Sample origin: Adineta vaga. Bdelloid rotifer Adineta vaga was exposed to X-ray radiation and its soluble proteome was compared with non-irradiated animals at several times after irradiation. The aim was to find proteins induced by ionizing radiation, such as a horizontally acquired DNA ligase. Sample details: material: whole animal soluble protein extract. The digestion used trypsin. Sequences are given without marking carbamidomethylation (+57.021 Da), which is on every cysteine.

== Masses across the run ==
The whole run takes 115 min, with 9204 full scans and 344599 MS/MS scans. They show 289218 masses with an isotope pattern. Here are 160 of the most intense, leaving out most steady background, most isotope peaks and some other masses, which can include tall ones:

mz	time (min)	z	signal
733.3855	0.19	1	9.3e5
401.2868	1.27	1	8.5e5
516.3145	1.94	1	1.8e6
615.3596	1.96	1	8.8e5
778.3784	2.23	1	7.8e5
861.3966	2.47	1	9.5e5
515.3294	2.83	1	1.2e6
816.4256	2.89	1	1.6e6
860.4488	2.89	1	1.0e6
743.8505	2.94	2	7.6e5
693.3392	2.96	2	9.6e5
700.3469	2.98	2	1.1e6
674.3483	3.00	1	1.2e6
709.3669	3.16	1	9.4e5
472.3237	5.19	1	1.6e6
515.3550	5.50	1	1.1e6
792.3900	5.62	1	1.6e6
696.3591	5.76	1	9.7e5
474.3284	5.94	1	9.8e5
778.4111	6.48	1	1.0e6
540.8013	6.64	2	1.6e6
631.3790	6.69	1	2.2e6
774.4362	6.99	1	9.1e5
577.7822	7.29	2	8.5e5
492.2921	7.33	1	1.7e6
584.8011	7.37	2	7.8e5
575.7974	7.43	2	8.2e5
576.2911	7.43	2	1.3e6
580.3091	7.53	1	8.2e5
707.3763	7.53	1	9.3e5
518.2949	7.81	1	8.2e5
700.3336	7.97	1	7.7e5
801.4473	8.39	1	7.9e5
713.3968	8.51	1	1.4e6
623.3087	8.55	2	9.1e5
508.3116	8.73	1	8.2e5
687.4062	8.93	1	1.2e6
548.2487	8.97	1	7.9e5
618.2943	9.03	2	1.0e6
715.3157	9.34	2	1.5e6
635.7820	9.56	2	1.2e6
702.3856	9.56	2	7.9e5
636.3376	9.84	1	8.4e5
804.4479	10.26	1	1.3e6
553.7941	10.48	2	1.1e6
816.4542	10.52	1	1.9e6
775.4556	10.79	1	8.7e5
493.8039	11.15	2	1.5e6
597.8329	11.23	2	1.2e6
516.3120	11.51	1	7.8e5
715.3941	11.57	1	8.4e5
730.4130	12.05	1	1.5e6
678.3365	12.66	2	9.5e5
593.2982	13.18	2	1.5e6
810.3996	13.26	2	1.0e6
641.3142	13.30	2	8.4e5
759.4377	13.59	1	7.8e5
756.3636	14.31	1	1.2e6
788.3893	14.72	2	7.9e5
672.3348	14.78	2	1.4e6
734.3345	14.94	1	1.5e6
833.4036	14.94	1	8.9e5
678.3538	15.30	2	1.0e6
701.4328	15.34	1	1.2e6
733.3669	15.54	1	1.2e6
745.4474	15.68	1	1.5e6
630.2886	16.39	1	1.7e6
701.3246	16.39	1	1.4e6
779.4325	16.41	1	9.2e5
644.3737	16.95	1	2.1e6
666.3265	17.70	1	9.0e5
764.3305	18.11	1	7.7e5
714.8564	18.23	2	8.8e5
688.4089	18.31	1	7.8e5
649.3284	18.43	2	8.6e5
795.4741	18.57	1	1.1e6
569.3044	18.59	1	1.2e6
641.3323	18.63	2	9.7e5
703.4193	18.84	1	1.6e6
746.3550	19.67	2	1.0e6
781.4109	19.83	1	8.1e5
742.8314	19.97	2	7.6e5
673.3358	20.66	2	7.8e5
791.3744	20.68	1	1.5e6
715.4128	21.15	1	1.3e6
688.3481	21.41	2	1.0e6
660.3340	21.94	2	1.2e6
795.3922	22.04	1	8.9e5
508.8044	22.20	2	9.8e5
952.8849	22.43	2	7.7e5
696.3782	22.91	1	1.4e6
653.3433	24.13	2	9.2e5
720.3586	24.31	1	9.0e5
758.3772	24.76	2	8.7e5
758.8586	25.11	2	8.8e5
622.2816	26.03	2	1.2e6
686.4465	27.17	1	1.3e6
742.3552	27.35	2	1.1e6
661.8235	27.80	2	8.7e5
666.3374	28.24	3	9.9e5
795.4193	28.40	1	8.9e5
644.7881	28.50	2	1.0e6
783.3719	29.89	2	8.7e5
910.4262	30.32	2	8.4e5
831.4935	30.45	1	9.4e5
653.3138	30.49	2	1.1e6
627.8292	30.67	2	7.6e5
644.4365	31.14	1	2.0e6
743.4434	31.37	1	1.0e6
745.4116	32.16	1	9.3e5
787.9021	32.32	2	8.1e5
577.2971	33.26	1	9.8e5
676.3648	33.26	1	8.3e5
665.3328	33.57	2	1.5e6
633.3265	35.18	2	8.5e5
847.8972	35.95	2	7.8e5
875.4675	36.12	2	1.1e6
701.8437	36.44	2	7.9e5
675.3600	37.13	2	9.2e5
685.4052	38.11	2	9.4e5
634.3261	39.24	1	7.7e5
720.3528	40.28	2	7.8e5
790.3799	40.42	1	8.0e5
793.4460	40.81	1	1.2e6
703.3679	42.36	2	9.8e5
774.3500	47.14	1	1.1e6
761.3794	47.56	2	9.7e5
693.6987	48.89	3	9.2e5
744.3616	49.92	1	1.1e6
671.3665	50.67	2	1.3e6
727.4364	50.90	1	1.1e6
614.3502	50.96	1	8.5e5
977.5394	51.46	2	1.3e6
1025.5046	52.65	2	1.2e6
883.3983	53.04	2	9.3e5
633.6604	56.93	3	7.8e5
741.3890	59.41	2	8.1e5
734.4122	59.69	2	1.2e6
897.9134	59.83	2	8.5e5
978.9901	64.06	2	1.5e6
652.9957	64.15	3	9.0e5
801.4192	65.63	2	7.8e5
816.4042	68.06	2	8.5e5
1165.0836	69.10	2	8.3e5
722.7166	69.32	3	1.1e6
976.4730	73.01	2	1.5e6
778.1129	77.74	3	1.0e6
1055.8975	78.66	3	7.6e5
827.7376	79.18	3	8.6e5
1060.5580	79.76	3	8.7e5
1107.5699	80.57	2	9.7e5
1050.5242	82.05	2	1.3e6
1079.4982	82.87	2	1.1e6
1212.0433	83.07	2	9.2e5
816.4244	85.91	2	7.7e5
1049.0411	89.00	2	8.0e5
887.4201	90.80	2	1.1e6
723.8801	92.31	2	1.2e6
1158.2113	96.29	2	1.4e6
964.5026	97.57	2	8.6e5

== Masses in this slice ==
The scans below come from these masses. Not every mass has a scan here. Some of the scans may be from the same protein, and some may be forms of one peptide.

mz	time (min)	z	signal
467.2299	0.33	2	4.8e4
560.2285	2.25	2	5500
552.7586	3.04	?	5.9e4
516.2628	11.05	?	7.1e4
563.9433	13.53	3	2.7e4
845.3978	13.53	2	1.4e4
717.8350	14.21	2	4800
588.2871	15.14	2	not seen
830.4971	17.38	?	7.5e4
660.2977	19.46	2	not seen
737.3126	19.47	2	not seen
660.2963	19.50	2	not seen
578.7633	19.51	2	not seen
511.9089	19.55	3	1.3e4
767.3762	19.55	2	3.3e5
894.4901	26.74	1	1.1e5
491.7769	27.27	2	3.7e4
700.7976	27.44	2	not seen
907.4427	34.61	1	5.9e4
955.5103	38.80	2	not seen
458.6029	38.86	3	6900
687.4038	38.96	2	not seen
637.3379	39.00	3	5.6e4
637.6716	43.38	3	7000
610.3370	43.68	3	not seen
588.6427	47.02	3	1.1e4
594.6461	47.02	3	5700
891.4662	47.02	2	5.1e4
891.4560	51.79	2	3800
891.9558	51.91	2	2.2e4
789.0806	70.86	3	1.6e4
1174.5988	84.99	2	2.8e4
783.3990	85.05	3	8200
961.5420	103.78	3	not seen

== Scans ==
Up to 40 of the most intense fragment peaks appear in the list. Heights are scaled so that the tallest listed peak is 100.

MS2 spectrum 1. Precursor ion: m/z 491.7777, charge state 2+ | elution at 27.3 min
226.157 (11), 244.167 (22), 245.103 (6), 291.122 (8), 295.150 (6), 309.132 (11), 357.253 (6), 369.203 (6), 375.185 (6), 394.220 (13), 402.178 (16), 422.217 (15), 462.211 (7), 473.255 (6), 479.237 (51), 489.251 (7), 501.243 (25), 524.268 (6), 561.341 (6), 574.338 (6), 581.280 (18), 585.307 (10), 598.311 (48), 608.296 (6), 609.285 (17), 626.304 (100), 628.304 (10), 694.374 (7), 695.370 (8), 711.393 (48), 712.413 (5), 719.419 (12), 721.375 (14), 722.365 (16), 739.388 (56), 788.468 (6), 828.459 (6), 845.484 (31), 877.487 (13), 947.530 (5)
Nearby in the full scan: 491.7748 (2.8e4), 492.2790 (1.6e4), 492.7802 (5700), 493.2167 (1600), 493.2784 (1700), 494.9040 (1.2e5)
Assignment: HGNLGFLPK
Probability: 0.99
From: 60S ribosomal protein L3 (EDS130_LOCUS36306, A0A815L746, Adineta ricciae)
Assigned peaks: 226.157 y2-H2O | 244.167 y2 | 291.122 b3-H2O | 309.132 b3 | 357.253 y3 | 394.220 a4 | 422.217 b4 | 462.211 b5-NH3 | 479.237 b5 | 561.341 y5 | 598.311 a6 | 608.296 b6-H2O | 609.285 b6-NH3 | 626.304 b6 | 711.393 a7 | 721.375 b7-H2O | 722.365 b7-NH3 | 739.388 b7 | 788.468 y7 | 828.459 y8-NH3 | 845.484 y8

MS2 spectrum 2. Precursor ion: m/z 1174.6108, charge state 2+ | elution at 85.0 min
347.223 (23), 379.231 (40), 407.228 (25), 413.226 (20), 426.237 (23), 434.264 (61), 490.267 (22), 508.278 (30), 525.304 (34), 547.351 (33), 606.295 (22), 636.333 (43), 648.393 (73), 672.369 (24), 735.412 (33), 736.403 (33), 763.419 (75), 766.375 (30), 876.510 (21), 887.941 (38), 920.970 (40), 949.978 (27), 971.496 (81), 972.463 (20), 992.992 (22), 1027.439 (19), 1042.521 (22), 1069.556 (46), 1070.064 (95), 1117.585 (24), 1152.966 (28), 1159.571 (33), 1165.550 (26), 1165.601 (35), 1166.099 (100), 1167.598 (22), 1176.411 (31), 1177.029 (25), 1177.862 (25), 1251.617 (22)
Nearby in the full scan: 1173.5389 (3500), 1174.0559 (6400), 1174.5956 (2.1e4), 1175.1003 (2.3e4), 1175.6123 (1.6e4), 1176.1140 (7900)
Assignment: (pyro)-QVPVTQVFSKDEMIDTISVTK
Probability: 0.99
From: 60S ribosomal protein L3 (EDS130_LOCUS36306, A0A815L746, Adineta ricciae)
Assigned peaks: 379.231 a4 | 407.228 b4 | 426.237 internal-PVTQ | 434.264 y4 | 490.267 b5-H2O | 508.278 b5 | 525.304 internal-PVTQV | 547.351 y5 | 636.333 b6 | 648.393 y6 | 672.369 internal-PVTQVF | 735.412 b7 | 763.419 y7 | 876.510 y8 | 920.970 y16 2+ | 971.496 y17 2+ | 992.992 b18-NH3 2+ | 1042.521 b19-NH3 2+ | 1069.556 y19 2+ | 1070.064 y19 2+ 13C | 1165.601 parent-H2O 2+ | 1166.099 parent-NH3 2+ | 1251.617 y11

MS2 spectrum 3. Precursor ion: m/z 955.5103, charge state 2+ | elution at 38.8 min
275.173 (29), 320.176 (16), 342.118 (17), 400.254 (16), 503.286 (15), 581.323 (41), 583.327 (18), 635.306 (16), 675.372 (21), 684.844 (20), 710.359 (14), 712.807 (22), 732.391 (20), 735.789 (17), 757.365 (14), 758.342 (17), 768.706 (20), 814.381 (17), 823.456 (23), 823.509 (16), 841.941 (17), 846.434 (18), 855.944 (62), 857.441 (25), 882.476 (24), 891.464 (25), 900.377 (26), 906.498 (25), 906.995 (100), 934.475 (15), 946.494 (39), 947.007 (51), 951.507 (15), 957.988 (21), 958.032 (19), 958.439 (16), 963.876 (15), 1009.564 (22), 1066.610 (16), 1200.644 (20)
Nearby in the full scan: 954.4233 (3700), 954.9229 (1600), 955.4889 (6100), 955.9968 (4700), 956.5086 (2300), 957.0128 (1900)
Assignment: KAHLMEIQLNGGTIEQK
Probability: 0.99
From: a variant or close relative of 60S ribosomal protein L3 (EDS130_LOCUS36306, A0A815L746, Adineta ricciae)
Assigned peaks: 275.173 y2 | 320.176 b3-NH3 | 581.323 b5 | 675.372 y6 | 710.359 b6 | 732.391 y7 | 823.456 b7 | 846.434 y8 | 855.944 y15 2+ | 882.476 b16 2+ | 891.464 y16 2+ | 934.475 b8-NH3 | 946.494 parent-H2O 2+ | 947.007 parent-NH3 2+ | 951.507 b8 | 1200.644 y11

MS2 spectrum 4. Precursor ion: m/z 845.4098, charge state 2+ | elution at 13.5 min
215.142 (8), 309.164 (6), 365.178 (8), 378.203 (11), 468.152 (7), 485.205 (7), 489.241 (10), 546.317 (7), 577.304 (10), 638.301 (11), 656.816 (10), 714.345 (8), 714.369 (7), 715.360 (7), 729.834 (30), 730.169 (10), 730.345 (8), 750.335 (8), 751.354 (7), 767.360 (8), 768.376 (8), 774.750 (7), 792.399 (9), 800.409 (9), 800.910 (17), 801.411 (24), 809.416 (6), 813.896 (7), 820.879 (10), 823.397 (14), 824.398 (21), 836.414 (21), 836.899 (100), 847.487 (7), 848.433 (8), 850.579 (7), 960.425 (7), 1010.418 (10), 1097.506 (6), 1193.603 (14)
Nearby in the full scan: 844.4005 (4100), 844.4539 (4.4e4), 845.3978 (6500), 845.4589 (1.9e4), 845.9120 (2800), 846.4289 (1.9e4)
Assignment: TIYAQHLNEECRR
Probability: 0.90
From: 60S ribosomal protein L3 (EDS130_LOCUS36306, A0A815L746, Adineta ricciae)
Assigned peaks: 215.142 b2 | 378.203 b3 | 577.304 b5 | 656.816 y10 2+ | 714.345 b6 | 729.834 y11-NH3 2+ | 836.414 parent-H2O 2+ | 836.899 parent-NH3 2+

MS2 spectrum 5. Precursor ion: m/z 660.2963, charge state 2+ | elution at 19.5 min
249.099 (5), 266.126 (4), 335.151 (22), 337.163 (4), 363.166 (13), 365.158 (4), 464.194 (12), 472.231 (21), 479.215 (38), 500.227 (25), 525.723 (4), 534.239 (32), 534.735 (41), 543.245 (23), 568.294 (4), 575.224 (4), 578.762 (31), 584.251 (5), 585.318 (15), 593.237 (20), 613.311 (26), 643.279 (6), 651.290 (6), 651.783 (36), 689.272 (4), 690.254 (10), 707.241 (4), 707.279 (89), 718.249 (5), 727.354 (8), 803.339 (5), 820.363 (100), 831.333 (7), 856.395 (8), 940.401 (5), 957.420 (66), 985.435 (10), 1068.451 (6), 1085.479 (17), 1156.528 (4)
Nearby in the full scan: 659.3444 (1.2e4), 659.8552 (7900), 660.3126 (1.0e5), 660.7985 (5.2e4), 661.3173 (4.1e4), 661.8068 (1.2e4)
Assignment: YAQHLNEECR
Probability: 0.99
From: 60S ribosomal protein L3 (EDS130_LOCUS36306, A0A815L746, Adineta ricciae)
Assigned peaks: 266.126 internal-QH | 335.151 y2 | 337.163 internal-AQH | 363.166 b3 | 464.194 y3 | 472.231 a4 | 479.215 y7 2+ | 500.227 b4 | 534.239 y8-H2O 2+ | 534.735 y8-NH3 2+ | 543.245 y8 2+ | 575.224 y4-H2O | 578.762 y9 2+ | 585.318 a5 | 593.237 y4 | 613.311 b5 | 651.290 parent-H2O 2+ | 651.783 parent-NH3 2+ | 689.272 y5-H2O | 690.254 y5-NH3 | 707.279 y5 | 727.354 b6 | 803.339 y6-NH3 | 820.363 y6 | 856.395 b7 | 940.401 y7-NH3 | 957.420 y7 | 985.435 b8 | 1068.451 y8-NH3 | 1085.479 y8 | 1156.528 y9

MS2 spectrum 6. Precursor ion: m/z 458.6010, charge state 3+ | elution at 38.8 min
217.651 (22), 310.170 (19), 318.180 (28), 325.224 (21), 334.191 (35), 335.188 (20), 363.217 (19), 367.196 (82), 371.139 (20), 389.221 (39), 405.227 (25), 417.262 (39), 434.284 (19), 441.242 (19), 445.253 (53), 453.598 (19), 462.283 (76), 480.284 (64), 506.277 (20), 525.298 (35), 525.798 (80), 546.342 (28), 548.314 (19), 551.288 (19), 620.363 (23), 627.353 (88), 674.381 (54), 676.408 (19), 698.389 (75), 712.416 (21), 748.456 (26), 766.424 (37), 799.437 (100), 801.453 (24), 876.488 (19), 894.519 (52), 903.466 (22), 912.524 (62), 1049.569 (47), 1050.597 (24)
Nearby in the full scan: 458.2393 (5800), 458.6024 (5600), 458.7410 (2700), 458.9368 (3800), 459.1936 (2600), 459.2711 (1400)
Assignment: KPVHLTAFIGYK
Probability: 0.50
Competing matches: KPVHLTAFLGYK, probability 0.50
The I/L forms fit the peaks equally well.
From: 60S ribosomal protein L3 (EDS130_LOCUS36306, A0A815L746, Adineta ricciae)
Assigned peaks (top candidate): 310.170 y2 | 318.180 internal-FIG | 325.224 b3 | 334.191 internal-PVH | 367.196 y3 | 389.221 internal-AFIG | 445.253 b4-NH3 | 462.283 b4 | 480.284 y4 | 525.298 y9 2+ | 627.353 y5 | 676.408 b6 | 698.389 y6 | 799.437 y7 | 894.519 b8 | 912.524 y8 | 1049.569 y9

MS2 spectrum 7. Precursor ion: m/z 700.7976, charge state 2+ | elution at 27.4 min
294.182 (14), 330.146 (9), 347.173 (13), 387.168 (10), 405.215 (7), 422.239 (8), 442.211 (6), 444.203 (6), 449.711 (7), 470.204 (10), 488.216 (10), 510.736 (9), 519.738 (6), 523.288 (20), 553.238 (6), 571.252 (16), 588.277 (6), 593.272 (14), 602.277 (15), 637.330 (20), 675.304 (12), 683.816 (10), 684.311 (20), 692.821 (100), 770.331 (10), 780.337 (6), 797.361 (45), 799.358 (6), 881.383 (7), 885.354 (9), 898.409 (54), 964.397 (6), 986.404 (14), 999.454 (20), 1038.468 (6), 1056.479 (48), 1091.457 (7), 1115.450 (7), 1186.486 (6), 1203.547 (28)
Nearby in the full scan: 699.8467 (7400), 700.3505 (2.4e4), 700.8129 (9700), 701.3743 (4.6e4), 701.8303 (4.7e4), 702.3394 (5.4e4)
Assignment: (ac)-ATAETDYYCHK
Probability: 0.90
From: a variant or close relative of RING-type E3 ubiquitin transferase (EDS130_LOCUS38944, A0A815P0Q3, Adineta ricciae)
Assigned peaks: 444.203 y3 | 770.331 y5 | 885.354 y6 | 986.404 y7 | 1115.450 y8 | 1186.486 y9

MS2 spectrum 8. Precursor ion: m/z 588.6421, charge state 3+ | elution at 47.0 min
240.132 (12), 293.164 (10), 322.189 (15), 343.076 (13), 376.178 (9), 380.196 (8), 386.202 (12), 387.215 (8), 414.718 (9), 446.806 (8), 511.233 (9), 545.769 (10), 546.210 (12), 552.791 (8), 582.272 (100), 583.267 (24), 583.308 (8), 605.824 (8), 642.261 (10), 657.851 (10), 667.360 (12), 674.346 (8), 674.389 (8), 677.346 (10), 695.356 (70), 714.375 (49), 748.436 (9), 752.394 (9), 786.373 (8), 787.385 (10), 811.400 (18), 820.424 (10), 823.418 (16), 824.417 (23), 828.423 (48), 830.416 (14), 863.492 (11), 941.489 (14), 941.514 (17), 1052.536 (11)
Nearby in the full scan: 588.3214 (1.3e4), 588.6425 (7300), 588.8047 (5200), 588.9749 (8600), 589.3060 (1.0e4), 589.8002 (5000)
Assignment: AHLMEIQLNGGT(-h2o)IEQK
Probability: 0.20
Competing matches: AHLMEIQLNGGTIE(-h2o)QK, probability 0.20
Localization is not certain.
From: a variant or close relative of 60S ribosomal protein L3 (EDS130_LOCUS36306, A0A815L746, Adineta ricciae), if the peptide is right
Assigned peaks (top candidate): 322.189 b3 | 386.202 y3-H2O | 414.718 y8 2+ | 511.233 internal-HLME | 545.769 b10-NH3 2+ | 582.272 b5 | 583.308 y5-NH3 | 667.360 a6 | 677.346 b6-H2O | 695.356 b6 | 714.375 y7 | 811.400 y8-NH3 | 823.418 b7 | 828.423 y8 | 941.514 y9 | 1052.536 y10-NH3

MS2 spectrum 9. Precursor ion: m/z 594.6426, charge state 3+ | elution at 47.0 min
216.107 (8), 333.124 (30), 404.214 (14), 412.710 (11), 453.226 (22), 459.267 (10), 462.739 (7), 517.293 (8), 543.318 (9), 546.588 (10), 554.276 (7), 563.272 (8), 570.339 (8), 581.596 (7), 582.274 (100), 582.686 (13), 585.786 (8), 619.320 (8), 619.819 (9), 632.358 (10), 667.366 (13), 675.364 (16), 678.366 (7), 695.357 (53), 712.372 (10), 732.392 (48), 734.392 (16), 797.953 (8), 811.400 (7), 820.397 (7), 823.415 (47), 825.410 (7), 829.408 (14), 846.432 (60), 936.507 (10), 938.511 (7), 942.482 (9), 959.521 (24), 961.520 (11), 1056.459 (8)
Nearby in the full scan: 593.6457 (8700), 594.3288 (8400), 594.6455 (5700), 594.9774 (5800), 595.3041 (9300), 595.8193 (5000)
Compared with scan 3, the neutral mass is about 128.10 Da lighter. The peaks in common include scan 3's y6, y7 and y8. Shifted by that mass: that scan's b5 to 453.226 (b4 here), b7 to 695.357 (b6 here), b8 to 823.415 (b7 here).
Assignment: AHLMEIQLNGGTIEQK
Probability: 0.99
From: a variant or close relative of 60S ribosomal protein L3 (EDS130_LOCUS36306, A0A815L746, Adineta ricciae)
Assigned peaks: 404.214 y3 | 453.226 b4 | 517.293 y4 | 554.276 b10 2+ | 582.274 b5 | 675.364 y6 | 695.357 b6 | 732.392 y7 | 823.415 b7 | 829.408 y8-NH3 | 846.432 y8 | 936.507 b8 | 942.482 y9-NH3 | 959.521 y9

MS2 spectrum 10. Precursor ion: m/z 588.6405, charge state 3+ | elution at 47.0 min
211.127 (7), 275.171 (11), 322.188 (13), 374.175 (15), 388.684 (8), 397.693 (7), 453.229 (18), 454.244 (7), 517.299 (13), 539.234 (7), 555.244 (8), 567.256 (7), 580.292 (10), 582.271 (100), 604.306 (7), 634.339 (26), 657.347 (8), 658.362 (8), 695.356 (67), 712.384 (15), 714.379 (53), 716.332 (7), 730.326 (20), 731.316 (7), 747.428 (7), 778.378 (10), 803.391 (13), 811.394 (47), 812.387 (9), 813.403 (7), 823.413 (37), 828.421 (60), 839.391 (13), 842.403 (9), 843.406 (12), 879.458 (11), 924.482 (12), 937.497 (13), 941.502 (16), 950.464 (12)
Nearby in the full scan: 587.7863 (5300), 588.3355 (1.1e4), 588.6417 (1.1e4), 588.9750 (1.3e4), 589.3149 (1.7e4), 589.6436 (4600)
Relative to scan 9, this peptide measures about 18.01 Da lighter. Recurring here: scan 9's b4, b5, b6, b7 and y4. Moved by the same mass: that scan's y7 to 714.379, y8 to 828.421, y9 to 941.502.
Assignment: AHLMEIQLNGGT(-h2o)IEQK
Probability: 0.85
From: a variant or close relative of 60S ribosomal protein L3 (EDS130_LOCUS36306, A0A815L746, Adineta ricciae)
Assigned peaks: 275.171 y2 | 322.188 b3 | 374.175 internal-LME | 453.229 b4 | 517.299 y4 | 582.271 b5 | 695.356 b6 | 714.379 y7 | 811.394 y8-NH3 | 823.413 b7 | 828.421 y8 | 924.482 y9-NH3 | 941.502 y9

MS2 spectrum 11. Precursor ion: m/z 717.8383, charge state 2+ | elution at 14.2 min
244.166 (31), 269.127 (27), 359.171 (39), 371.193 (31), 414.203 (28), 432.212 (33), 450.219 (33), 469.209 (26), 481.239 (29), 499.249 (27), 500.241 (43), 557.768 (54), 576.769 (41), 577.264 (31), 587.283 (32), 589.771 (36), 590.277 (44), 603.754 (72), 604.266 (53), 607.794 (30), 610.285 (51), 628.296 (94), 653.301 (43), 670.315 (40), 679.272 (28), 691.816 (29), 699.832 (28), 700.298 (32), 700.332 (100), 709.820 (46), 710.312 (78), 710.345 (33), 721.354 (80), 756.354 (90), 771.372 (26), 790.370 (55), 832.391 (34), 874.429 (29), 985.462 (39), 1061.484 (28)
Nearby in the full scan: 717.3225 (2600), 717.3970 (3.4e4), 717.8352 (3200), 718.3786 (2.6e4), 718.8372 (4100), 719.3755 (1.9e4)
Assignment: LQEEQQQTQTTT
Probability: 0.85
From: a variant or close relative of 60S ribosomal protein L3 (EDS130_LOCUS36306, A0A815L746, Adineta ricciae)
Assigned peaks: 371.193 b3 | 432.212 y4-H2O | 450.219 y4 | 500.241 b4 | 610.285 b5-H2O | 628.296 b5 | 756.354 b6 | 985.462 b8

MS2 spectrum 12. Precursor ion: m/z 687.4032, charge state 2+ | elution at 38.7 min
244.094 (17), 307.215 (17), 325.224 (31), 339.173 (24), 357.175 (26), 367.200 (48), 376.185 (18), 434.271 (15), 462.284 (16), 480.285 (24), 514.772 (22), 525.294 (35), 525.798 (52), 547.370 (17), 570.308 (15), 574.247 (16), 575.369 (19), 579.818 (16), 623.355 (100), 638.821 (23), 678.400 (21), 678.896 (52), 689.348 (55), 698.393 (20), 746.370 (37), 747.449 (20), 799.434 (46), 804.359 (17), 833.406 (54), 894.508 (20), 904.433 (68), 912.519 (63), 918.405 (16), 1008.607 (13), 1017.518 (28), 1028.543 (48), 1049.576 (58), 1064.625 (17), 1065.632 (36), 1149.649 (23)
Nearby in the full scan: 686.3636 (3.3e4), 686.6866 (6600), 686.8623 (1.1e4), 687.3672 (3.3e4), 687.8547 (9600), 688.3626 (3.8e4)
Assignment: KPVHLTAFIGYK
Probability: 0.50
Competing matches: KPVHLTAFLGYK, probability 0.50
The I/L forms fit the peaks equally well.
From: 60S ribosomal protein L3 (EDS130_LOCUS36306, A0A815L746, Adineta ricciae)
Assigned peaks (top candidate): 307.215 b3-H2O | 325.224 b3 | 367.200 y3 | 462.284 b4 | 480.285 y4 | 525.294 y9 2+ | 547.370 a5 | 575.369 b5 | 623.355 y11 2+ | 678.400 parent-H2O 2+ | 678.896 parent-NH3 2+ | 698.393 y6 | 747.449 b7 | 799.434 y7 | 894.508 b8 | 912.519 y8 | 1049.576 y9 | 1064.625 b10
Probable second peptide in the scan: ENIIASGALENDK (2+, m/z 687.35): 244.094 b2 | 357.175 b3 | 376.185 y3 | 689.348 y6 | 746.370 y7 | 833.406 y8 | 904.433 y9 | 1017.518 y10

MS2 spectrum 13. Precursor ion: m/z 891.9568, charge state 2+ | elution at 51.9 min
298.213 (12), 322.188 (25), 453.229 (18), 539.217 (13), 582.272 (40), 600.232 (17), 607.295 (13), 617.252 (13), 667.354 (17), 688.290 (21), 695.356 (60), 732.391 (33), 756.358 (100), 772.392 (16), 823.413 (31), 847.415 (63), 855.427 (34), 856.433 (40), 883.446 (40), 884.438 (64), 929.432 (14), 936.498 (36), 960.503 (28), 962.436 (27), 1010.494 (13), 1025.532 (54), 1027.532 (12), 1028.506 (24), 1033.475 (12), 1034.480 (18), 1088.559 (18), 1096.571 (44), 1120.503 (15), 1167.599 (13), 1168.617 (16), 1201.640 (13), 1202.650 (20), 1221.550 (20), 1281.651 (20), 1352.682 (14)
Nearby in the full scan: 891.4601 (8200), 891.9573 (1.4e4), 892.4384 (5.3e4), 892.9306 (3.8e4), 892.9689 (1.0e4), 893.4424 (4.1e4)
Relative to scan 9, this peptide measures about 0.99 Da heavier. Recurring here: scan 9's b4, b5, b6, b7, b8 and y7. Shifted by that mass: that scan's y8 to 847.415, y9 to 960.503.
Assignment: AHLMEIQLN(deam)GGTIEQK
Probability: 0.95
From: a variant or close relative of 60S ribosomal protein L3 (EDS130_LOCUS36306, A0A815L746, Adineta ricciae)
Assigned peaks: 322.188 b3 | 453.229 b4 | 582.272 b5 | 695.356 b6 | 732.391 y7 | 823.413 b7 | 847.415 y8 | 856.433 y15 2+ | 883.446 parent-NH3 2+ | 936.498 b8 | 960.503 y9 | 1088.559 y10 | 1201.640 y11

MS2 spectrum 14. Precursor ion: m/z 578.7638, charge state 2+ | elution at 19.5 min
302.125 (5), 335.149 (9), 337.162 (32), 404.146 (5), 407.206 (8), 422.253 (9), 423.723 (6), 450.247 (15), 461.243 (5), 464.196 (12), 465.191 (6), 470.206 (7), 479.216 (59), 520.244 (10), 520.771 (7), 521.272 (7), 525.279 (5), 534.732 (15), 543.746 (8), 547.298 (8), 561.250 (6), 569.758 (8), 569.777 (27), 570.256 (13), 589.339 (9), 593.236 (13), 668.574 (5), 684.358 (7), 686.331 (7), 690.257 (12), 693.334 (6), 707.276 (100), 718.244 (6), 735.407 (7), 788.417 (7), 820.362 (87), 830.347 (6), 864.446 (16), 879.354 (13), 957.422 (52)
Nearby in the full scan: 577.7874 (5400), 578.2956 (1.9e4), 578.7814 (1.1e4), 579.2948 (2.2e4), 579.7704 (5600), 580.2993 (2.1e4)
Against scan 5, the neutral mass is about 163.07 Da lighter. Recurring here: scan 5's y2, y3, y4, y5, y6, y7 and y7 2+. Shifted by that mass: scan 5's b4 to 337.162 (b3 here), b5 to 450.247 (b4 here), b7 to 693.334 (b6 here).
Assignment: AQHLNEECR
Probability: 0.99
From: 60S ribosomal protein L3 (EDS130_LOCUS36306, A0A815L746, Adineta ricciae)
Assigned peaks: 335.149 y2 | 337.162 b3 | 422.253 a4 | 450.247 b4 | 464.196 y3 | 470.206 y7-H2O 2+ | 479.216 y7 2+ | 534.732 y8-NH3 2+ | 569.758 parent-H2O 2+ | 570.256 parent-NH3 2+ | 593.236 y4 | 690.257 y5-NH3 | 693.334 b6 | 707.276 y5 | 820.362 y6 | 957.422 y7

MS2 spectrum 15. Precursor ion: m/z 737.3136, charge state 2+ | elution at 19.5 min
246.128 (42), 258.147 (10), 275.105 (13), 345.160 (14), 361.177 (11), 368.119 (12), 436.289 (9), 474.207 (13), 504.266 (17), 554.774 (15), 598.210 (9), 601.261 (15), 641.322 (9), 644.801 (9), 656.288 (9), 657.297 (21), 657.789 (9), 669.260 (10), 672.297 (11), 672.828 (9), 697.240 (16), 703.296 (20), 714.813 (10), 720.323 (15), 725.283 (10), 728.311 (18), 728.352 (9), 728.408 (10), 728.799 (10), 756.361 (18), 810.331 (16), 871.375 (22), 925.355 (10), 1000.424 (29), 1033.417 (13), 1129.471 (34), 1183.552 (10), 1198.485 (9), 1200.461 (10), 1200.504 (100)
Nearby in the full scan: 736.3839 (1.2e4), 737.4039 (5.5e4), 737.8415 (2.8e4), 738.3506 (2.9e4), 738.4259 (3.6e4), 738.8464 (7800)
Assignment: MAAAETEYYCHK
Probability: 0.50
From: RING-type E3 ubiquitin transferase (EDS130_LOCUS38944, A0A815P0Q3, Adineta ricciae), if the peptide is right
Assigned peaks: 246.128 a3 | 345.160 b4 | 474.207 b5 | 728.311 parent-H2O 2+ | 728.799 parent-NH3 2+ | 1000.424 y7 | 1129.471 y8 | 1200.504 y9

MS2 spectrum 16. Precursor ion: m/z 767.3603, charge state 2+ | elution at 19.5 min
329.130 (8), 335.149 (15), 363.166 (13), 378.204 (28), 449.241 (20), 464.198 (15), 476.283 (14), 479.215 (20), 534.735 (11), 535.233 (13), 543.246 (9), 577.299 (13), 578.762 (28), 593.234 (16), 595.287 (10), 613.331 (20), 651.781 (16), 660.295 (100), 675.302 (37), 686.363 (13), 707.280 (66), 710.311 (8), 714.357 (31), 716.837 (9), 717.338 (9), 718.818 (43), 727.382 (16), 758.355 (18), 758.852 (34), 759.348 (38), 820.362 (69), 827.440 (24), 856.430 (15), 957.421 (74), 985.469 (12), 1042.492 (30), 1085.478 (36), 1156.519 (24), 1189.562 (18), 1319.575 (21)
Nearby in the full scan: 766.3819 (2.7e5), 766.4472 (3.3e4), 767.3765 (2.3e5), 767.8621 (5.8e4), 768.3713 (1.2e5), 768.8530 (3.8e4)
Relative to scan 4, the neutral mass is about 156.10 Da lighter. Recurring here: that scan's b3, b5 and b6. Moved by the same mass, divided by the ion's charge: that scan's y10 2+ to 578.762 (y9 2+ here).
Assignment: TIYAQHLNEECR
Probability: 0.99
From: 60S ribosomal protein L3 (EDS130_LOCUS36306, A0A815L746, Adineta ricciae)
Assigned peaks: 335.149 y2 | 363.166 internal-YAQ | 378.204 b3 | 449.241 b4 | 464.198 y3 | 479.215 y7 2+ | 534.735 y8-NH3 2+ | 535.233 y8-NH3 2+ 13C | 543.246 y8 2+ | 577.299 b5 | 578.762 y9 2+ | 593.234 y4 | 651.781 y10-NH3 2+ | 660.295 y10 2+ | 686.363 a6 | 707.280 y5 | 714.357 b6 | 716.837 y11 2+ | 717.338 y11 2+ 13C | 758.355 parent-H2O 2+ | 758.852 parent-NH3 2+ | 759.348 parent-NH3 2+ 13C | 820.362 y6 | 827.440 b7 | 957.421 y7 | 1085.478 y8 | 1156.519 y9 | 1319.575 y10
Probable second peptide in the scan: VSCFGEENHSTLR (2+, m/z 768.35): 476.283 y4 | 727.382 y6 | 856.430 y7 | 985.469 y8 | 1042.492 y9 | 1189.562 y10

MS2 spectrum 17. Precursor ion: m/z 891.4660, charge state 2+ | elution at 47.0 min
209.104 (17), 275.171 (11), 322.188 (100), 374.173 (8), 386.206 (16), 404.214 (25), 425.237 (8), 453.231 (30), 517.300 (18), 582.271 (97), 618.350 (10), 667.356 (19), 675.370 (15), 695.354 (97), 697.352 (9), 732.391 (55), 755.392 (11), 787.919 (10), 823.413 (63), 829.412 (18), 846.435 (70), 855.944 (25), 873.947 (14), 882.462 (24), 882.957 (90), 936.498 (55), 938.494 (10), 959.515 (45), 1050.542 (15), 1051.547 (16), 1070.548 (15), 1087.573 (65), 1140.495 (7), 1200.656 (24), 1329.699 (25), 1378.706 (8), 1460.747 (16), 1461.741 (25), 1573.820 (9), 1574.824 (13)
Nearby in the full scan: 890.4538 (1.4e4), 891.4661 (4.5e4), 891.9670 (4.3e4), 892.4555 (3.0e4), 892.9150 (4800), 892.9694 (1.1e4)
The same neutral mass as scan 9, at another charge and at about the same time. Recurring here: that scan's b7, b8, y3, y4, y6, y7, y8 and y9.
Assignment: AHLMEIQLNGGTIEQK
Probability: 0.99
From: a variant or close relative of 60S ribosomal protein L3 (EDS130_LOCUS36306, A0A815L746, Adineta ricciae)
Assigned peaks: 209.104 b2 | 275.171 y2 | 322.188 b3 | 374.173 internal-LME | 386.206 y3-H2O | 404.214 y3 | 453.231 b4 | 517.300 y4 | 582.271 b5 | 618.350 y5 | 667.356 a6 | 675.370 y6 | 695.354 b6 | 732.391 y7 | 823.413 b7 | 829.412 y8-NH3 | 846.435 y8 | 855.944 y15 2+ | 882.462 parent-H2O 2+ | 882.957 parent-NH3 2+ | 936.498 b8 | 959.515 y9 | 1050.542 b9 | 1051.547 b9 13C | 1070.548 y10-NH3 | 1087.573 y10 | 1200.656 y11 | 1329.699 y12 | 1378.706 b13 | 1460.747 y13 | 1461.741 y13 13C | 1573.820 y14 | 1574.824 y14 13C

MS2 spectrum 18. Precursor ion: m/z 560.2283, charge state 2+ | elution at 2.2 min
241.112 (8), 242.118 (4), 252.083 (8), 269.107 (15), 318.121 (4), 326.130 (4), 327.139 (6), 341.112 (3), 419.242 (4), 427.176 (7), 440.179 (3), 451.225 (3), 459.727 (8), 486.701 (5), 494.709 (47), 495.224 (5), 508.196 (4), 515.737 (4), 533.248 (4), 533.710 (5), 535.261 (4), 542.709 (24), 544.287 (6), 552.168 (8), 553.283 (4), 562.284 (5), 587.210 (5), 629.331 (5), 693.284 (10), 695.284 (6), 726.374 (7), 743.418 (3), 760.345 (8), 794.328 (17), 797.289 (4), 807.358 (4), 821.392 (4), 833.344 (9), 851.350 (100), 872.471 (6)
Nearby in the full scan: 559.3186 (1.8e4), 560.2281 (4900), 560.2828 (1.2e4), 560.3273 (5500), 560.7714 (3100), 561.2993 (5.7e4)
Assignment: MHGTCPTCR
Probability: 0.99
From: RING-type E3 ubiquitin transferase (EDS130_LOCUS38944, A0A815P0Q3, Adineta ricciae)
Assigned peaks: 241.112 a2 | 269.107 b2 | 318.121 y2-NH3 | 326.130 b3 | 427.176 b4 | 494.709 y8 2+ | 533.248 y4 | 587.210 b5 | 693.284 y5 | 794.328 y6 | 833.344 y7-H2O | 851.350 y7

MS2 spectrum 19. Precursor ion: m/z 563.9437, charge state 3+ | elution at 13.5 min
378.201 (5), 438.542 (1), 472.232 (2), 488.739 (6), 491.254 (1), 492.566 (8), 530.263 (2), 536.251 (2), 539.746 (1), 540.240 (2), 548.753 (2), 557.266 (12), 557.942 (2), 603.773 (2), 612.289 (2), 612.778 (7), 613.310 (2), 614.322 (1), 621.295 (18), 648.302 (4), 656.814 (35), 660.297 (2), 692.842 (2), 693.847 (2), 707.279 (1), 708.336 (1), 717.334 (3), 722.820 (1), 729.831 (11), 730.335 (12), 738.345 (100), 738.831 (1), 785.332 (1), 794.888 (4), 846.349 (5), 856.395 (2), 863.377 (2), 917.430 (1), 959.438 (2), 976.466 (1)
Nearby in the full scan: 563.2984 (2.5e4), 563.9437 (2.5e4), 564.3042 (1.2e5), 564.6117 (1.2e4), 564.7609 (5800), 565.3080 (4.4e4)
Compared with scan 16, the neutral mass is about 156.10 Da heavier. Shared peaks include that scan's b3. Shifted by that mass, divided by the ion's charge: that scan's y2 to 491.254 (y3 here), y5 to 863.377 (y6 here), y6 to 976.466 (y7 here), y7 2+ to 557.266 (y8 2+ here), y8 2+ to 621.295 (y9 2+ here).
Assignment: TIYAQHLNEECRR
Probability: 0.99
From: 60S ribosomal protein L3 (EDS130_LOCUS36306, A0A815L746, Adineta ricciae)
Assigned peaks: 378.201 b3 | 488.739 y7 2+ | 491.254 y3 | 492.566 y11 3+ | 530.263 y12 3+ | 548.753 y8-NH3 2+ | 557.266 y8 2+ | 557.942 parent-H2O 3+ | 612.289 y9-H2O 2+ | 612.778 y9-NH3 2+ | 621.295 y9 2+ | 648.302 y10-NH3 2+ | 656.814 y10 2+ | 729.831 y11-NH3 2+ | 730.335 y11-NH3 2+ 13C | 738.345 y11 2+ | 794.888 y12 2+ | 846.349 y6-NH3 | 863.377 y6 | 959.438 y7-NH3 | 976.466 y7

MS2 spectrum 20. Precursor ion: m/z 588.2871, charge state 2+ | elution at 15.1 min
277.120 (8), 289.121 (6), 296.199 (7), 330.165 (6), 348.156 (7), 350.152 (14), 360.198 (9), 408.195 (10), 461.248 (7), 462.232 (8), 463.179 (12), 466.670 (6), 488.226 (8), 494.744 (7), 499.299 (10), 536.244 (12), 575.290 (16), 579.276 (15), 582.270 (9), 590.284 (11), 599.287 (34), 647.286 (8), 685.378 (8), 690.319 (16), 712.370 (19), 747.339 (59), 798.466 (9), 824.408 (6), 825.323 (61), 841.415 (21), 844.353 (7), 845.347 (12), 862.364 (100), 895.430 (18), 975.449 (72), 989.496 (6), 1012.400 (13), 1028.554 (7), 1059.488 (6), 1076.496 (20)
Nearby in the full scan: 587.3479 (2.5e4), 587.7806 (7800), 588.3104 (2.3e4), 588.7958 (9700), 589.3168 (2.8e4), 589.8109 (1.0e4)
Assignment: VTLDGDNTANR
Probability: 0.99
From: RING-type E3 ubiquitin transferase (EDS130_LOCUS38944, A0A815P0Q3, Adineta ricciae)
Assigned peaks: 296.199 b3-H2O | 330.165 internal-TLD | 360.198 y3 | 461.248 y4 | 488.226 y9 2+ | 575.290 y5 | 579.276 parent-H2O 2+ | 690.319 y6 | 747.339 y7 | 844.353 y8-H2O | 845.347 y8-NH3 | 862.364 y8 | 975.449 y9 | 1076.496 y10

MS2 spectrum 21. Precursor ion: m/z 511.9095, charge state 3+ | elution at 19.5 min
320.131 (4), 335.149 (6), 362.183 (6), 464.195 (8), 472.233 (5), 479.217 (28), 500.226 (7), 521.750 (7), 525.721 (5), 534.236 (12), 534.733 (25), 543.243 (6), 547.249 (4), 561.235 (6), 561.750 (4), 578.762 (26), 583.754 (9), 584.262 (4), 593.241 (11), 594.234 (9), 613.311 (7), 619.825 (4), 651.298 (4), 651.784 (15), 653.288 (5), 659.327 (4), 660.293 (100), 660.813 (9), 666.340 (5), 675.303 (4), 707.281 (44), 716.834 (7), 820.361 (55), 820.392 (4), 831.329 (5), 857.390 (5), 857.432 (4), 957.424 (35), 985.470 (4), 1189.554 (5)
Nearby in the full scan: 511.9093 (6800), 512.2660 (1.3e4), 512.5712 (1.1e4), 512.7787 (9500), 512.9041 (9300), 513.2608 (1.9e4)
The same neutral mass as scan 16, in a different charge state and at about the same time. The peaks in common include scan 16's y5, y6, y7, y7 2+, y8 2+, y9 2+, y10 2+ and y11 2+.
Assignment: TIYAQHLNEECR
Probability: 0.99
From: 60S ribosomal protein L3 (EDS130_LOCUS36306, A0A815L746, Adineta ricciae)
Assigned peaks: 335.149 y2 | 464.195 y3 | 479.217 y7 2+ | 500.226 internal-YAQH | 534.236 y8-H2O 2+ | 534.733 y8-NH3 2+ | 543.243 y8 2+ | 578.762 y9 2+ | 593.241 y4 | 651.784 y10-NH3 2+ | 660.293 y10 2+ | 707.281 y5 | 716.834 y11 2+ | 820.361 y6 | 957.424 y7

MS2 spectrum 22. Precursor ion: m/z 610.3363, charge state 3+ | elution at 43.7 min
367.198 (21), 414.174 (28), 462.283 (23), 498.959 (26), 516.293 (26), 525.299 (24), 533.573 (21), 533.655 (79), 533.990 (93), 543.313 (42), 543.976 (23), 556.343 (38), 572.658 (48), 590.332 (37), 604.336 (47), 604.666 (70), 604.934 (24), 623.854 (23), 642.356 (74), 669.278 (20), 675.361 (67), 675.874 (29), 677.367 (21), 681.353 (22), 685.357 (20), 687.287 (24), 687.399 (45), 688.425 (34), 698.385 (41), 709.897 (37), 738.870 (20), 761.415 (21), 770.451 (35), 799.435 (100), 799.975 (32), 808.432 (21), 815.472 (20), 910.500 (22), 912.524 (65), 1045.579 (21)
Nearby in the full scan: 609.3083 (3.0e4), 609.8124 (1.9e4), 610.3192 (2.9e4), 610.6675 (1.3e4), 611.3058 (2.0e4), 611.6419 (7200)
Assignment: DDPKKPVHLTAFIGYK
Probability: 0.50
Competing matches: DDPKKPVHLTAFLGYK, probability 0.50
The I/L forms fit the peaks equally well.
From: 60S ribosomal protein L3 (EDS130_LOCUS36306, A0A815L746, Adineta ricciae)
Assigned peaks (top candidate): 367.198 y3 | 462.283 internal-KPVH | 516.293 y9-H2O 2+ | 525.299 y9 2+ | 533.655 y14 3+ | 533.990 y14 3+ 13C | 604.336 parent-H2O 3+ | 604.666 parent-NH3 3+ | 675.361 b12 2+ | 681.353 b6 | 687.399 y12 2+ | 698.385 y6 | 799.435 y7 | 799.975 y14 2+ | 912.524 y8

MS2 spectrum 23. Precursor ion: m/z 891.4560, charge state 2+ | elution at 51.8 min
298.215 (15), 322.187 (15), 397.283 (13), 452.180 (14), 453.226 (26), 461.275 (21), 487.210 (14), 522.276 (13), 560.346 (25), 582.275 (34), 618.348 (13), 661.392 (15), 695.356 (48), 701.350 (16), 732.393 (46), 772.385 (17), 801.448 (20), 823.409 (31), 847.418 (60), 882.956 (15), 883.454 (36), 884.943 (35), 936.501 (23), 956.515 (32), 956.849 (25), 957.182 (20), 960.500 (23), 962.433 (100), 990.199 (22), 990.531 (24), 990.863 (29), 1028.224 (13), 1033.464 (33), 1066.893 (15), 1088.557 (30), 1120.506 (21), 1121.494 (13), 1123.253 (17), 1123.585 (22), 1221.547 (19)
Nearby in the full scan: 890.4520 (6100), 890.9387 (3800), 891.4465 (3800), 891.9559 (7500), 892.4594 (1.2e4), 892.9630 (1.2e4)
Same neutral mass as scan 9, in a different charge state, but 5 min later. The peaks in common include scan 9's b4, b5, b6, b7, b8 and y7.
Assignment: AHLMEIQLNGGTIEQK
Probability: 0.90
From: a variant or close relative of 60S ribosomal protein L3 (EDS130_LOCUS36306, A0A815L746, Adineta ricciae)
Assigned peaks: 322.187 b3 | 453.226 b4 | 582.275 b5 | 618.348 y5 | 695.356 b6 | 732.393 y7 | 823.409 b7 | 882.956 parent-NH3 2+ | 936.501 b8

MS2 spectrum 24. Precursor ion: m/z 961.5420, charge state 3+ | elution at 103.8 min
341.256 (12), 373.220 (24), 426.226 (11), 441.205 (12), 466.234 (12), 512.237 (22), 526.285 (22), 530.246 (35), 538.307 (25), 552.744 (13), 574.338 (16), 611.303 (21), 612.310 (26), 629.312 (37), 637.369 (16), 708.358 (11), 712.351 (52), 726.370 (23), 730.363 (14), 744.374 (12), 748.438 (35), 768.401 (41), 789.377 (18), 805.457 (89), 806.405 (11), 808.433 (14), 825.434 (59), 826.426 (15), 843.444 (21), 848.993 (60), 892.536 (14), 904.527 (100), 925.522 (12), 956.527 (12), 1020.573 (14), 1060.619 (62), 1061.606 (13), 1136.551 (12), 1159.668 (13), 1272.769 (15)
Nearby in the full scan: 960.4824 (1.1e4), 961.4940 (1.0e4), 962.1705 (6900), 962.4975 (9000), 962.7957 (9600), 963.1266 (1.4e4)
Assignment: ETVEAVTIIETPPMVIVGVVGYIVTPR
Probability: 0.99
From: 60S ribosomal protein L3 (EDS130_LOCUS36306, A0A815L746, Adineta ricciae)
Assigned peaks: 373.220 y3 | 441.205 b4-H2O | 512.237 b5-H2O | 530.246 b5 | 538.307 internal-PPMVI | 611.303 b6-H2O | 629.312 b6 | 712.351 b7-H2O | 730.363 b7 | 748.438 y6 | 805.457 y7 | 825.434 b8-H2O | 843.444 b8 | 848.993 y16 2+ | 904.527 y8 | 956.527 b9 | 1020.573 y19 2+ | 1060.619 y10 | 1159.668 y11 | 1272.769 y12

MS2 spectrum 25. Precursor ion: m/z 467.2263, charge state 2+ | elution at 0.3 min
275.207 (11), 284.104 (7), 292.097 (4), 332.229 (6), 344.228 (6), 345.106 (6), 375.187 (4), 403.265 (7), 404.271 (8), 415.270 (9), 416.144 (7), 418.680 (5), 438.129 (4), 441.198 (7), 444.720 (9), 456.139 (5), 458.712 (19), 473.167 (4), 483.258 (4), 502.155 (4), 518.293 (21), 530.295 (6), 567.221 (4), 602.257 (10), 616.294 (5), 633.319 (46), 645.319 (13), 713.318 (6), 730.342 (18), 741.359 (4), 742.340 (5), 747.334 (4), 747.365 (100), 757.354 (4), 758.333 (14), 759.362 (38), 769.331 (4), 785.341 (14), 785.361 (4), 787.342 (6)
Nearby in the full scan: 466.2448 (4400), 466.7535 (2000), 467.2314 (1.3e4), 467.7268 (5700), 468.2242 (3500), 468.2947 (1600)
Assignment: WNDDAGKK
Probability: 0.99
From: 60S ribosomal protein L3 (EDS130_LOCUS36306, A0A815L746, Adineta ricciae)
Assigned peaks: 275.207 y2 | 284.104 b2-NH3 | 332.229 y3 | 345.106 internal-NDD | 403.265 y4 | 416.144 internal-NDDA | 458.712 parent-NH3 2+ | 518.293 y5 | 616.294 y6-NH3 | 633.319 y6 | 730.342 y7-NH3 | 747.365 y7 | 769.331 b7-H2O | 787.342 b7

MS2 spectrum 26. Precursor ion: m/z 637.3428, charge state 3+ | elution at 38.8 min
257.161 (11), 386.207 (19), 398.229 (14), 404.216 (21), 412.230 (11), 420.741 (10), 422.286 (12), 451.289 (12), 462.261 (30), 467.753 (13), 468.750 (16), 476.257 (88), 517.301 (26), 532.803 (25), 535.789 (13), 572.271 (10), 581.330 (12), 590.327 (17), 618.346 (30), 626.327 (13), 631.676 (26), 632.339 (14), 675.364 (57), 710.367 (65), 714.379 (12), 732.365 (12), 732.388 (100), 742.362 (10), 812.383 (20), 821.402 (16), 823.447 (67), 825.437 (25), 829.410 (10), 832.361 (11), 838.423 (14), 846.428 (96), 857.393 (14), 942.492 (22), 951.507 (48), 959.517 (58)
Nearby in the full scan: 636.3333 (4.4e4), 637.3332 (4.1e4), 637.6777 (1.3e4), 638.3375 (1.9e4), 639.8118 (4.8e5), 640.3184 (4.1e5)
Same neutral mass as scan 3, at another charge and at about the same time. Recurring here: scan 3's b5, b6, b7, b8, y6, y7 and y8.
Assignment: KAHLMEIQLNGGTIEQK
Probability: 0.99
From: a variant or close relative of 60S ribosomal protein L3 (EDS130_LOCUS36306, A0A815L746, Adineta ricciae)
Assigned peaks: 257.161 y2-H2O | 386.207 y3-H2O | 404.216 y3 | 412.230 b7 2+ | 467.753 b8-NH3 2+ | 476.257 b8 2+ | 517.301 y4 | 532.803 b9 2+ | 581.330 b5 | 618.346 y5 | 631.676 parent-NH3 3+ | 675.364 y6 | 710.367 b6 | 714.379 y7-H2O | 732.388 y7 | 823.447 b7 | 829.410 y8-NH3 | 846.428 y8 | 942.492 y9-NH3 | 951.507 b8 | 959.517 y9

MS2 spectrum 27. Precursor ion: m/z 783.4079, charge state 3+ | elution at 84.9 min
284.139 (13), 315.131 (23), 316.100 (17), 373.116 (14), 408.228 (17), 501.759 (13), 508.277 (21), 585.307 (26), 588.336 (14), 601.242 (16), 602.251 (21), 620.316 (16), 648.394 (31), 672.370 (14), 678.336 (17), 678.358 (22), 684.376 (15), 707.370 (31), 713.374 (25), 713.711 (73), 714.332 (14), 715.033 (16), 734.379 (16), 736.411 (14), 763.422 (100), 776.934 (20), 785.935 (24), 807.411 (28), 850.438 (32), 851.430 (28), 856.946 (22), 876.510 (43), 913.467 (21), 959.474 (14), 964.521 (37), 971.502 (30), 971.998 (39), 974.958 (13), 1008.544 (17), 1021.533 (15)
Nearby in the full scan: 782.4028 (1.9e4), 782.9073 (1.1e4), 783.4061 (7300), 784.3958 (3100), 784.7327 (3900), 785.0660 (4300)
Same neutral mass as scan 2, in a different charge state and at about the same time. Recurring here: scan 2's b5, y6, y7, y8 and y17 2+.
Assignment: (pyro)-QVPVTQVFSKDEMIDTISVTK
Probability: 0.90
From: 60S ribosomal protein L3 (EDS130_LOCUS36306, A0A815L746, Adineta ricciae)
Assigned peaks: 508.277 b5 | 648.394 y6 | 672.370 internal-PVTQVF | 713.374 y19 3+ | 763.422 y7 | 807.411 y14 2+ | 856.946 y15 2+ | 876.510 y8 | 971.502 y17 2+ | 971.998 y17 2+ 13C

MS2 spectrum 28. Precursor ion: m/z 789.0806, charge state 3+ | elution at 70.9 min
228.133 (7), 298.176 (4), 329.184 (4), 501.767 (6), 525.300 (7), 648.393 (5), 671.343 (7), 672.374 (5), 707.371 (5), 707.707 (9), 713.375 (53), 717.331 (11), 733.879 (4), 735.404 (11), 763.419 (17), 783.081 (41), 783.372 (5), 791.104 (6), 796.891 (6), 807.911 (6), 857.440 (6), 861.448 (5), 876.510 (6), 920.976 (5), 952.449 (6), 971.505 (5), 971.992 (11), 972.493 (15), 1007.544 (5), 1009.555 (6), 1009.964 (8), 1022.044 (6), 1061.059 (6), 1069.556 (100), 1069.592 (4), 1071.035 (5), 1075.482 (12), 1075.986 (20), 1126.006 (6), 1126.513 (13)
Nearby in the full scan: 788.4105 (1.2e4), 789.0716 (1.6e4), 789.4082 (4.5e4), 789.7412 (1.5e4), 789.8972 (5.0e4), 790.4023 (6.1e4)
Compared with scan 2, this peptide measures about 17.01 Da heavier. The peaks in common include that scan's y6, y7, y8, y16 2+, y17 2+ and y19 2+. Shifted by that mass: that scan's b5 to 525.300.
Assignment: QVPVTQVFSKDEMIDTISVTK
Probability: 0.90
From: 60S ribosomal protein L3 (EDS130_LOCUS36306, A0A815L746, Adineta ricciae)
Assigned peaks: 228.133 b2 | 298.176 internal-PVT | 329.184 internal-VTQ | 525.300 b5 | 648.393 y6 | 671.343 b12-NH3 2+ | 672.374 internal-PVTQVF | 713.375 y19 3+ | 733.879 y13 2+ | 735.404 b7-NH3 | 763.419 y7 | 783.081 parent-H2O 3+ | 876.510 y8 | 920.976 y16 2+ | 971.505 y17 2+ | 1007.544 y9 | 1061.059 y19-NH3 2+ | 1069.556 y19 2+

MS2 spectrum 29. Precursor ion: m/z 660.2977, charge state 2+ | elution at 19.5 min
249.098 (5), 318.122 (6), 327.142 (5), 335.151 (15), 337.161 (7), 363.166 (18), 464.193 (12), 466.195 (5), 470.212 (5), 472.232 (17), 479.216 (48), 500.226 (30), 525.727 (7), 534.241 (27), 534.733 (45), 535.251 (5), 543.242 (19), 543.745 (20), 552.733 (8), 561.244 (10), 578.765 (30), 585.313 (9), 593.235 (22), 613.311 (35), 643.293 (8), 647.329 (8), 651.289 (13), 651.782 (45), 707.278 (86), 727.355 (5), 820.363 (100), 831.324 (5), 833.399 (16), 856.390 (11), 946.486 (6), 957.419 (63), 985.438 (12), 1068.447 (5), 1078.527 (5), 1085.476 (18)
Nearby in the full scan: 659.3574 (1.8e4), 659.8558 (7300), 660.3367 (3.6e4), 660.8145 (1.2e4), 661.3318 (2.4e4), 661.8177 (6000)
The same precursor as scan 5 and at about the same time. The peaks in common include scan 5's y4, y5, y6, y7, y7 2+, y8, y8 2+ and y9 2+.
Assignment: YAQHLNEECR
Probability: 0.99
From: 60S ribosomal protein L3 (EDS130_LOCUS36306, A0A815L746, Adineta ricciae)
Assigned peaks: 318.122 y2-NH3 | 335.151 y2 | 337.161 internal-AQH | 363.166 b3 | 464.193 y3 | 470.212 y7-H2O 2+ | 472.232 a4 | 479.216 y7 2+ | 500.226 b4 | 534.241 y8-H2O 2+ | 534.733 y8-NH3 2+ | 543.242 y8 2+ | 543.745 y8 2+ 13C | 578.765 y9 2+ | 585.313 a5 | 593.235 y4 | 613.311 b5 | 651.289 parent-H2O 2+ | 651.782 parent-NH3 2+ | 707.278 y5 | 727.355 b6 | 820.363 y6 | 856.390 b7 | 957.419 y7 | 985.438 b8 | 1068.447 y8-NH3 | 1085.476 y8

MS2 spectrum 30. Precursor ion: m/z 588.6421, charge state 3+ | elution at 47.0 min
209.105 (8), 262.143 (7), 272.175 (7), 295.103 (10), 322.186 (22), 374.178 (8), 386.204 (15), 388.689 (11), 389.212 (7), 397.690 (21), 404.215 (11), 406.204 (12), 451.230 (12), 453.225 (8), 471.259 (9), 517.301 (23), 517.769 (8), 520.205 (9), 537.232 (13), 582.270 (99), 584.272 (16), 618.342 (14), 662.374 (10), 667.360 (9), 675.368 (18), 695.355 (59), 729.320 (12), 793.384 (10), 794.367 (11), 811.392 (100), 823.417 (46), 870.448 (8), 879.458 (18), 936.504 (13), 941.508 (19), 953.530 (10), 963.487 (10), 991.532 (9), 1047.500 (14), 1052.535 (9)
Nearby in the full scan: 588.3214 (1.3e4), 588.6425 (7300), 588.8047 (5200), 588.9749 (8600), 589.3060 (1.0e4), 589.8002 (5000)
Same neutral mass and time as scan 10, whose b3, b4, b5, b6, b7, y4 and y9 are here too. So it is probably the same peptide, though this scan can't settle it alone.
Assignment: no confident match

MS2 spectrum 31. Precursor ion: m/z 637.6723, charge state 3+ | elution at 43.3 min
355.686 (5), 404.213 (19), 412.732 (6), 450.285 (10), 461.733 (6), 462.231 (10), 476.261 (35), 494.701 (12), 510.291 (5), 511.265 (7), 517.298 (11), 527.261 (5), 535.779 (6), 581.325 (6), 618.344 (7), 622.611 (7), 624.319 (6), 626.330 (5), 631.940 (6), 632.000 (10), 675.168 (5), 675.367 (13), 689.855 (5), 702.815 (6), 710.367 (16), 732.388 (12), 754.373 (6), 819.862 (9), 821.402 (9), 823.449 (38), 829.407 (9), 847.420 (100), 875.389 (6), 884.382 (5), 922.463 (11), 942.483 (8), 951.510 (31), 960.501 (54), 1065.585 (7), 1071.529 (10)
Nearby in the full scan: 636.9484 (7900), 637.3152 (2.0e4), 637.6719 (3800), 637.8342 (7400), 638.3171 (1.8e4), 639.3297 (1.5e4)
Compared with scan 26, the neutral mass is about 0.99 Da heavier. The peaks in common include scan 26's b7, b8, b8 2+, y3, y4, y5, y6 and y7. Shifted by that mass: that scan's y8 to 847.420, y9 to 960.501.
Assignment: KAHLMEIQLN(deam)GGTIEQK
Probability: 0.99
From: a variant or close relative of 60S ribosomal protein L3 (EDS130_LOCUS36306, A0A815L746, Adineta ricciae)
Assigned peaks: 355.686 b6 2+ | 404.213 y3 | 450.285 b4 | 476.261 b8 2+ | 517.298 y4 | 535.779 y10-H2O 2+ | 581.325 b5 | 618.344 y5 | 632.000 parent-NH3 3+ | 675.367 y6 | 710.367 b6 | 732.388 y7 | 823.449 b7 | 829.407 y8-H2O | 847.420 y8 | 942.483 y9-H2O | 951.510 b8 | 960.501 y9 | 1071.529 y10-NH3

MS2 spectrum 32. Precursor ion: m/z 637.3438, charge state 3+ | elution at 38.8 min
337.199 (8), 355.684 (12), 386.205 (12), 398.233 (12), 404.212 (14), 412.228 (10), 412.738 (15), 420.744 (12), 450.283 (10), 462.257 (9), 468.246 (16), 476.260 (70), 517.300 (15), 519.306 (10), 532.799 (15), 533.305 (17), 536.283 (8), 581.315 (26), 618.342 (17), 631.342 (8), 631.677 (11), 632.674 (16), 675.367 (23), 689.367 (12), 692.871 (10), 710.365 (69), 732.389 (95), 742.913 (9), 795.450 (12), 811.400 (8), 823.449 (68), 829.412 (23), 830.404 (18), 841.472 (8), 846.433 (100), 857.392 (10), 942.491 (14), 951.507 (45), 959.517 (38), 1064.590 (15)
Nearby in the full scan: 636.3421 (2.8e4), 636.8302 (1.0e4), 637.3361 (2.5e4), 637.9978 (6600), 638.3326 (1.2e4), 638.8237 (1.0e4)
The same precursor as scan 26 and at about the same time. Shared peaks include scan 26's b9 2+, y3, y4, y5, y6, y7, y8 and y9.
Assignment: KAHLMEIQLNGGTIEQK
Probability: 0.99
From: a variant or close relative of 60S ribosomal protein L3 (EDS130_LOCUS36306, A0A815L746, Adineta ricciae)
Assigned peaks: 337.199 b3 | 355.684 b6 2+ | 386.205 y3-H2O | 404.212 y3 | 412.228 b7 2+ | 450.283 b4 | 476.260 b8 2+ | 517.300 y4 | 532.799 b9 2+ | 533.305 b9 2+ 13C | 618.342 y5 | 631.342 parent-H2O 3+ | 631.677 parent-H2O 3+ 13C | 675.367 y6 | 710.365 b6 | 732.389 y7 | 795.450 a7 | 823.449 b7 | 829.412 y8-NH3 | 846.433 y8 | 942.491 y9-NH3 | 951.507 b8 | 959.517 y9 | 1064.590 b9

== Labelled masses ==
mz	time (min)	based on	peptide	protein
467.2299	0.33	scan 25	WNDDAGKK	60S ribosomal protein L3 (A0A815L746)
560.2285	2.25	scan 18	MHGTCPTCR	RING-type E3 ubiquitin transferase (A0A815P0Q3)
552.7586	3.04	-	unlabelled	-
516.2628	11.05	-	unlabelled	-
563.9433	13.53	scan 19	TIYAQHLNEECRR	60S ribosomal protein L3 (A0A815L746)
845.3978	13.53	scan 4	TIYAQHLNEECRR	60S ribosomal protein L3 (A0A815L746)
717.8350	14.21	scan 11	LQEEQQQTQTTT	a variant or close relative of 60S ribosomal protein L3 (A0A815L746)
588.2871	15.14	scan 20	VTLDGDNTANR	RING-type E3 ubiquitin transferase (A0A815P0Q3)
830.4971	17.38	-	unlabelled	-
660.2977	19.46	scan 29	YAQHLNEECR	60S ribosomal protein L3 (A0A815L746)
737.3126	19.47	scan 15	MAAAETEYYCHK (only a guess)	RING-type E3 ubiquitin transferase (A0A815P0Q3), if the peptide is right
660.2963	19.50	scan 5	YAQHLNEECR	60S ribosomal protein L3 (A0A815L746)
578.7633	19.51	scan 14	AQHLNEECR	60S ribosomal protein L3 (A0A815L746)
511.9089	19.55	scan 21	TIYAQHLNEECR	60S ribosomal protein L3 (A0A815L746)
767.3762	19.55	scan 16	TIYAQHLNEECR	60S ribosomal protein L3 (A0A815L746)
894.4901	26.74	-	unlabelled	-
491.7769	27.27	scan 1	HGNLGFLPK	60S ribosomal protein L3 (A0A815L746)
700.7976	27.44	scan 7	(ac)-ATAETDYYCHK	a variant or close relative of RING-type E3 ubiquitin transferase (A0A815P0Q3)
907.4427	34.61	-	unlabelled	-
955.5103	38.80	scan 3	KAHLMEIQLNGGTIEQK	a variant or close relative of 60S ribosomal protein L3 (A0A815L746)
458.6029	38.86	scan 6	KPVHLTAFIGYK (I or L uncertain)	60S ribosomal protein L3 (A0A815L746)
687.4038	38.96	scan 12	KPVHLTAFIGYK (I or L uncertain)	60S ribosomal protein L3 (A0A815L746)
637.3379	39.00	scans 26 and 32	KAHLMEIQLNGGTIEQK	a variant or close relative of 60S ribosomal protein L3 (A0A815L746)
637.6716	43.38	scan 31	KAHLMEIQLN(deam)GGTIEQK	a variant or close relative of 60S ribosomal protein L3 (A0A815L746)
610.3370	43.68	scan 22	DDPKKPVHLTAFIGYK (I or L uncertain)	60S ribosomal protein L3 (A0A815L746)
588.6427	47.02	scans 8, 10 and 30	AHLMEIQLNGGT(-h2o)IEQK	a variant or close relative of 60S ribosomal protein L3 (A0A815L746)
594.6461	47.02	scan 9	AHLMEIQLNGGTIEQK	a variant or close relative of 60S ribosomal protein L3 (A0A815L746)
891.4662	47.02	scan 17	AHLMEIQLNGGTIEQK	a variant or close relative of 60S ribosomal protein L3 (A0A815L746)
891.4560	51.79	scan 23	AHLMEIQLNGGTIEQK	a variant or close relative of 60S ribosomal protein L3 (A0A815L746)
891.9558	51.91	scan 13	AHLMEIQLN(deam)GGTIEQK	a variant or close relative of 60S ribosomal protein L3 (A0A815L746)
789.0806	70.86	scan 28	QVPVTQVFSKDEMIDTISVTK	60S ribosomal protein L3 (A0A815L746)
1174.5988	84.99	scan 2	(pyro)-QVPVTQVFSKDEMIDTISVTK	60S ribosomal protein L3 (A0A815L746)
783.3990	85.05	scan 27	(pyro)-QVPVTQVFSKDEMIDTISVTK	60S ribosomal protein L3 (A0A815L746)
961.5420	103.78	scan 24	ETVEAVTIIETPPMVIVGVVGYIVTPR	60S ribosomal protein L3 (A0A815L746)

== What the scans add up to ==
- Scans 1, 2, 3, 4, 5, 6, 9, 10, 11, 12, 13, 14, 16, 17, 19, 21, 22, 23, 24, 25, 26, 27, 28, 29, 31 and 32: 13 peptides of 60S ribosomal protein L3 (EDS130_LOCUS36306, A0A815L746, Adineta ricciae) or of its close relatives. Scan 8 may belong here too.
- Scans 7, 18 and 20: 3 peptides of RING-type E3 ubiquitin transferase (EDS130_LOCUS38944, A0A815P0Q3, Adineta ricciae) or of its close relatives. Scan 15 may belong here too.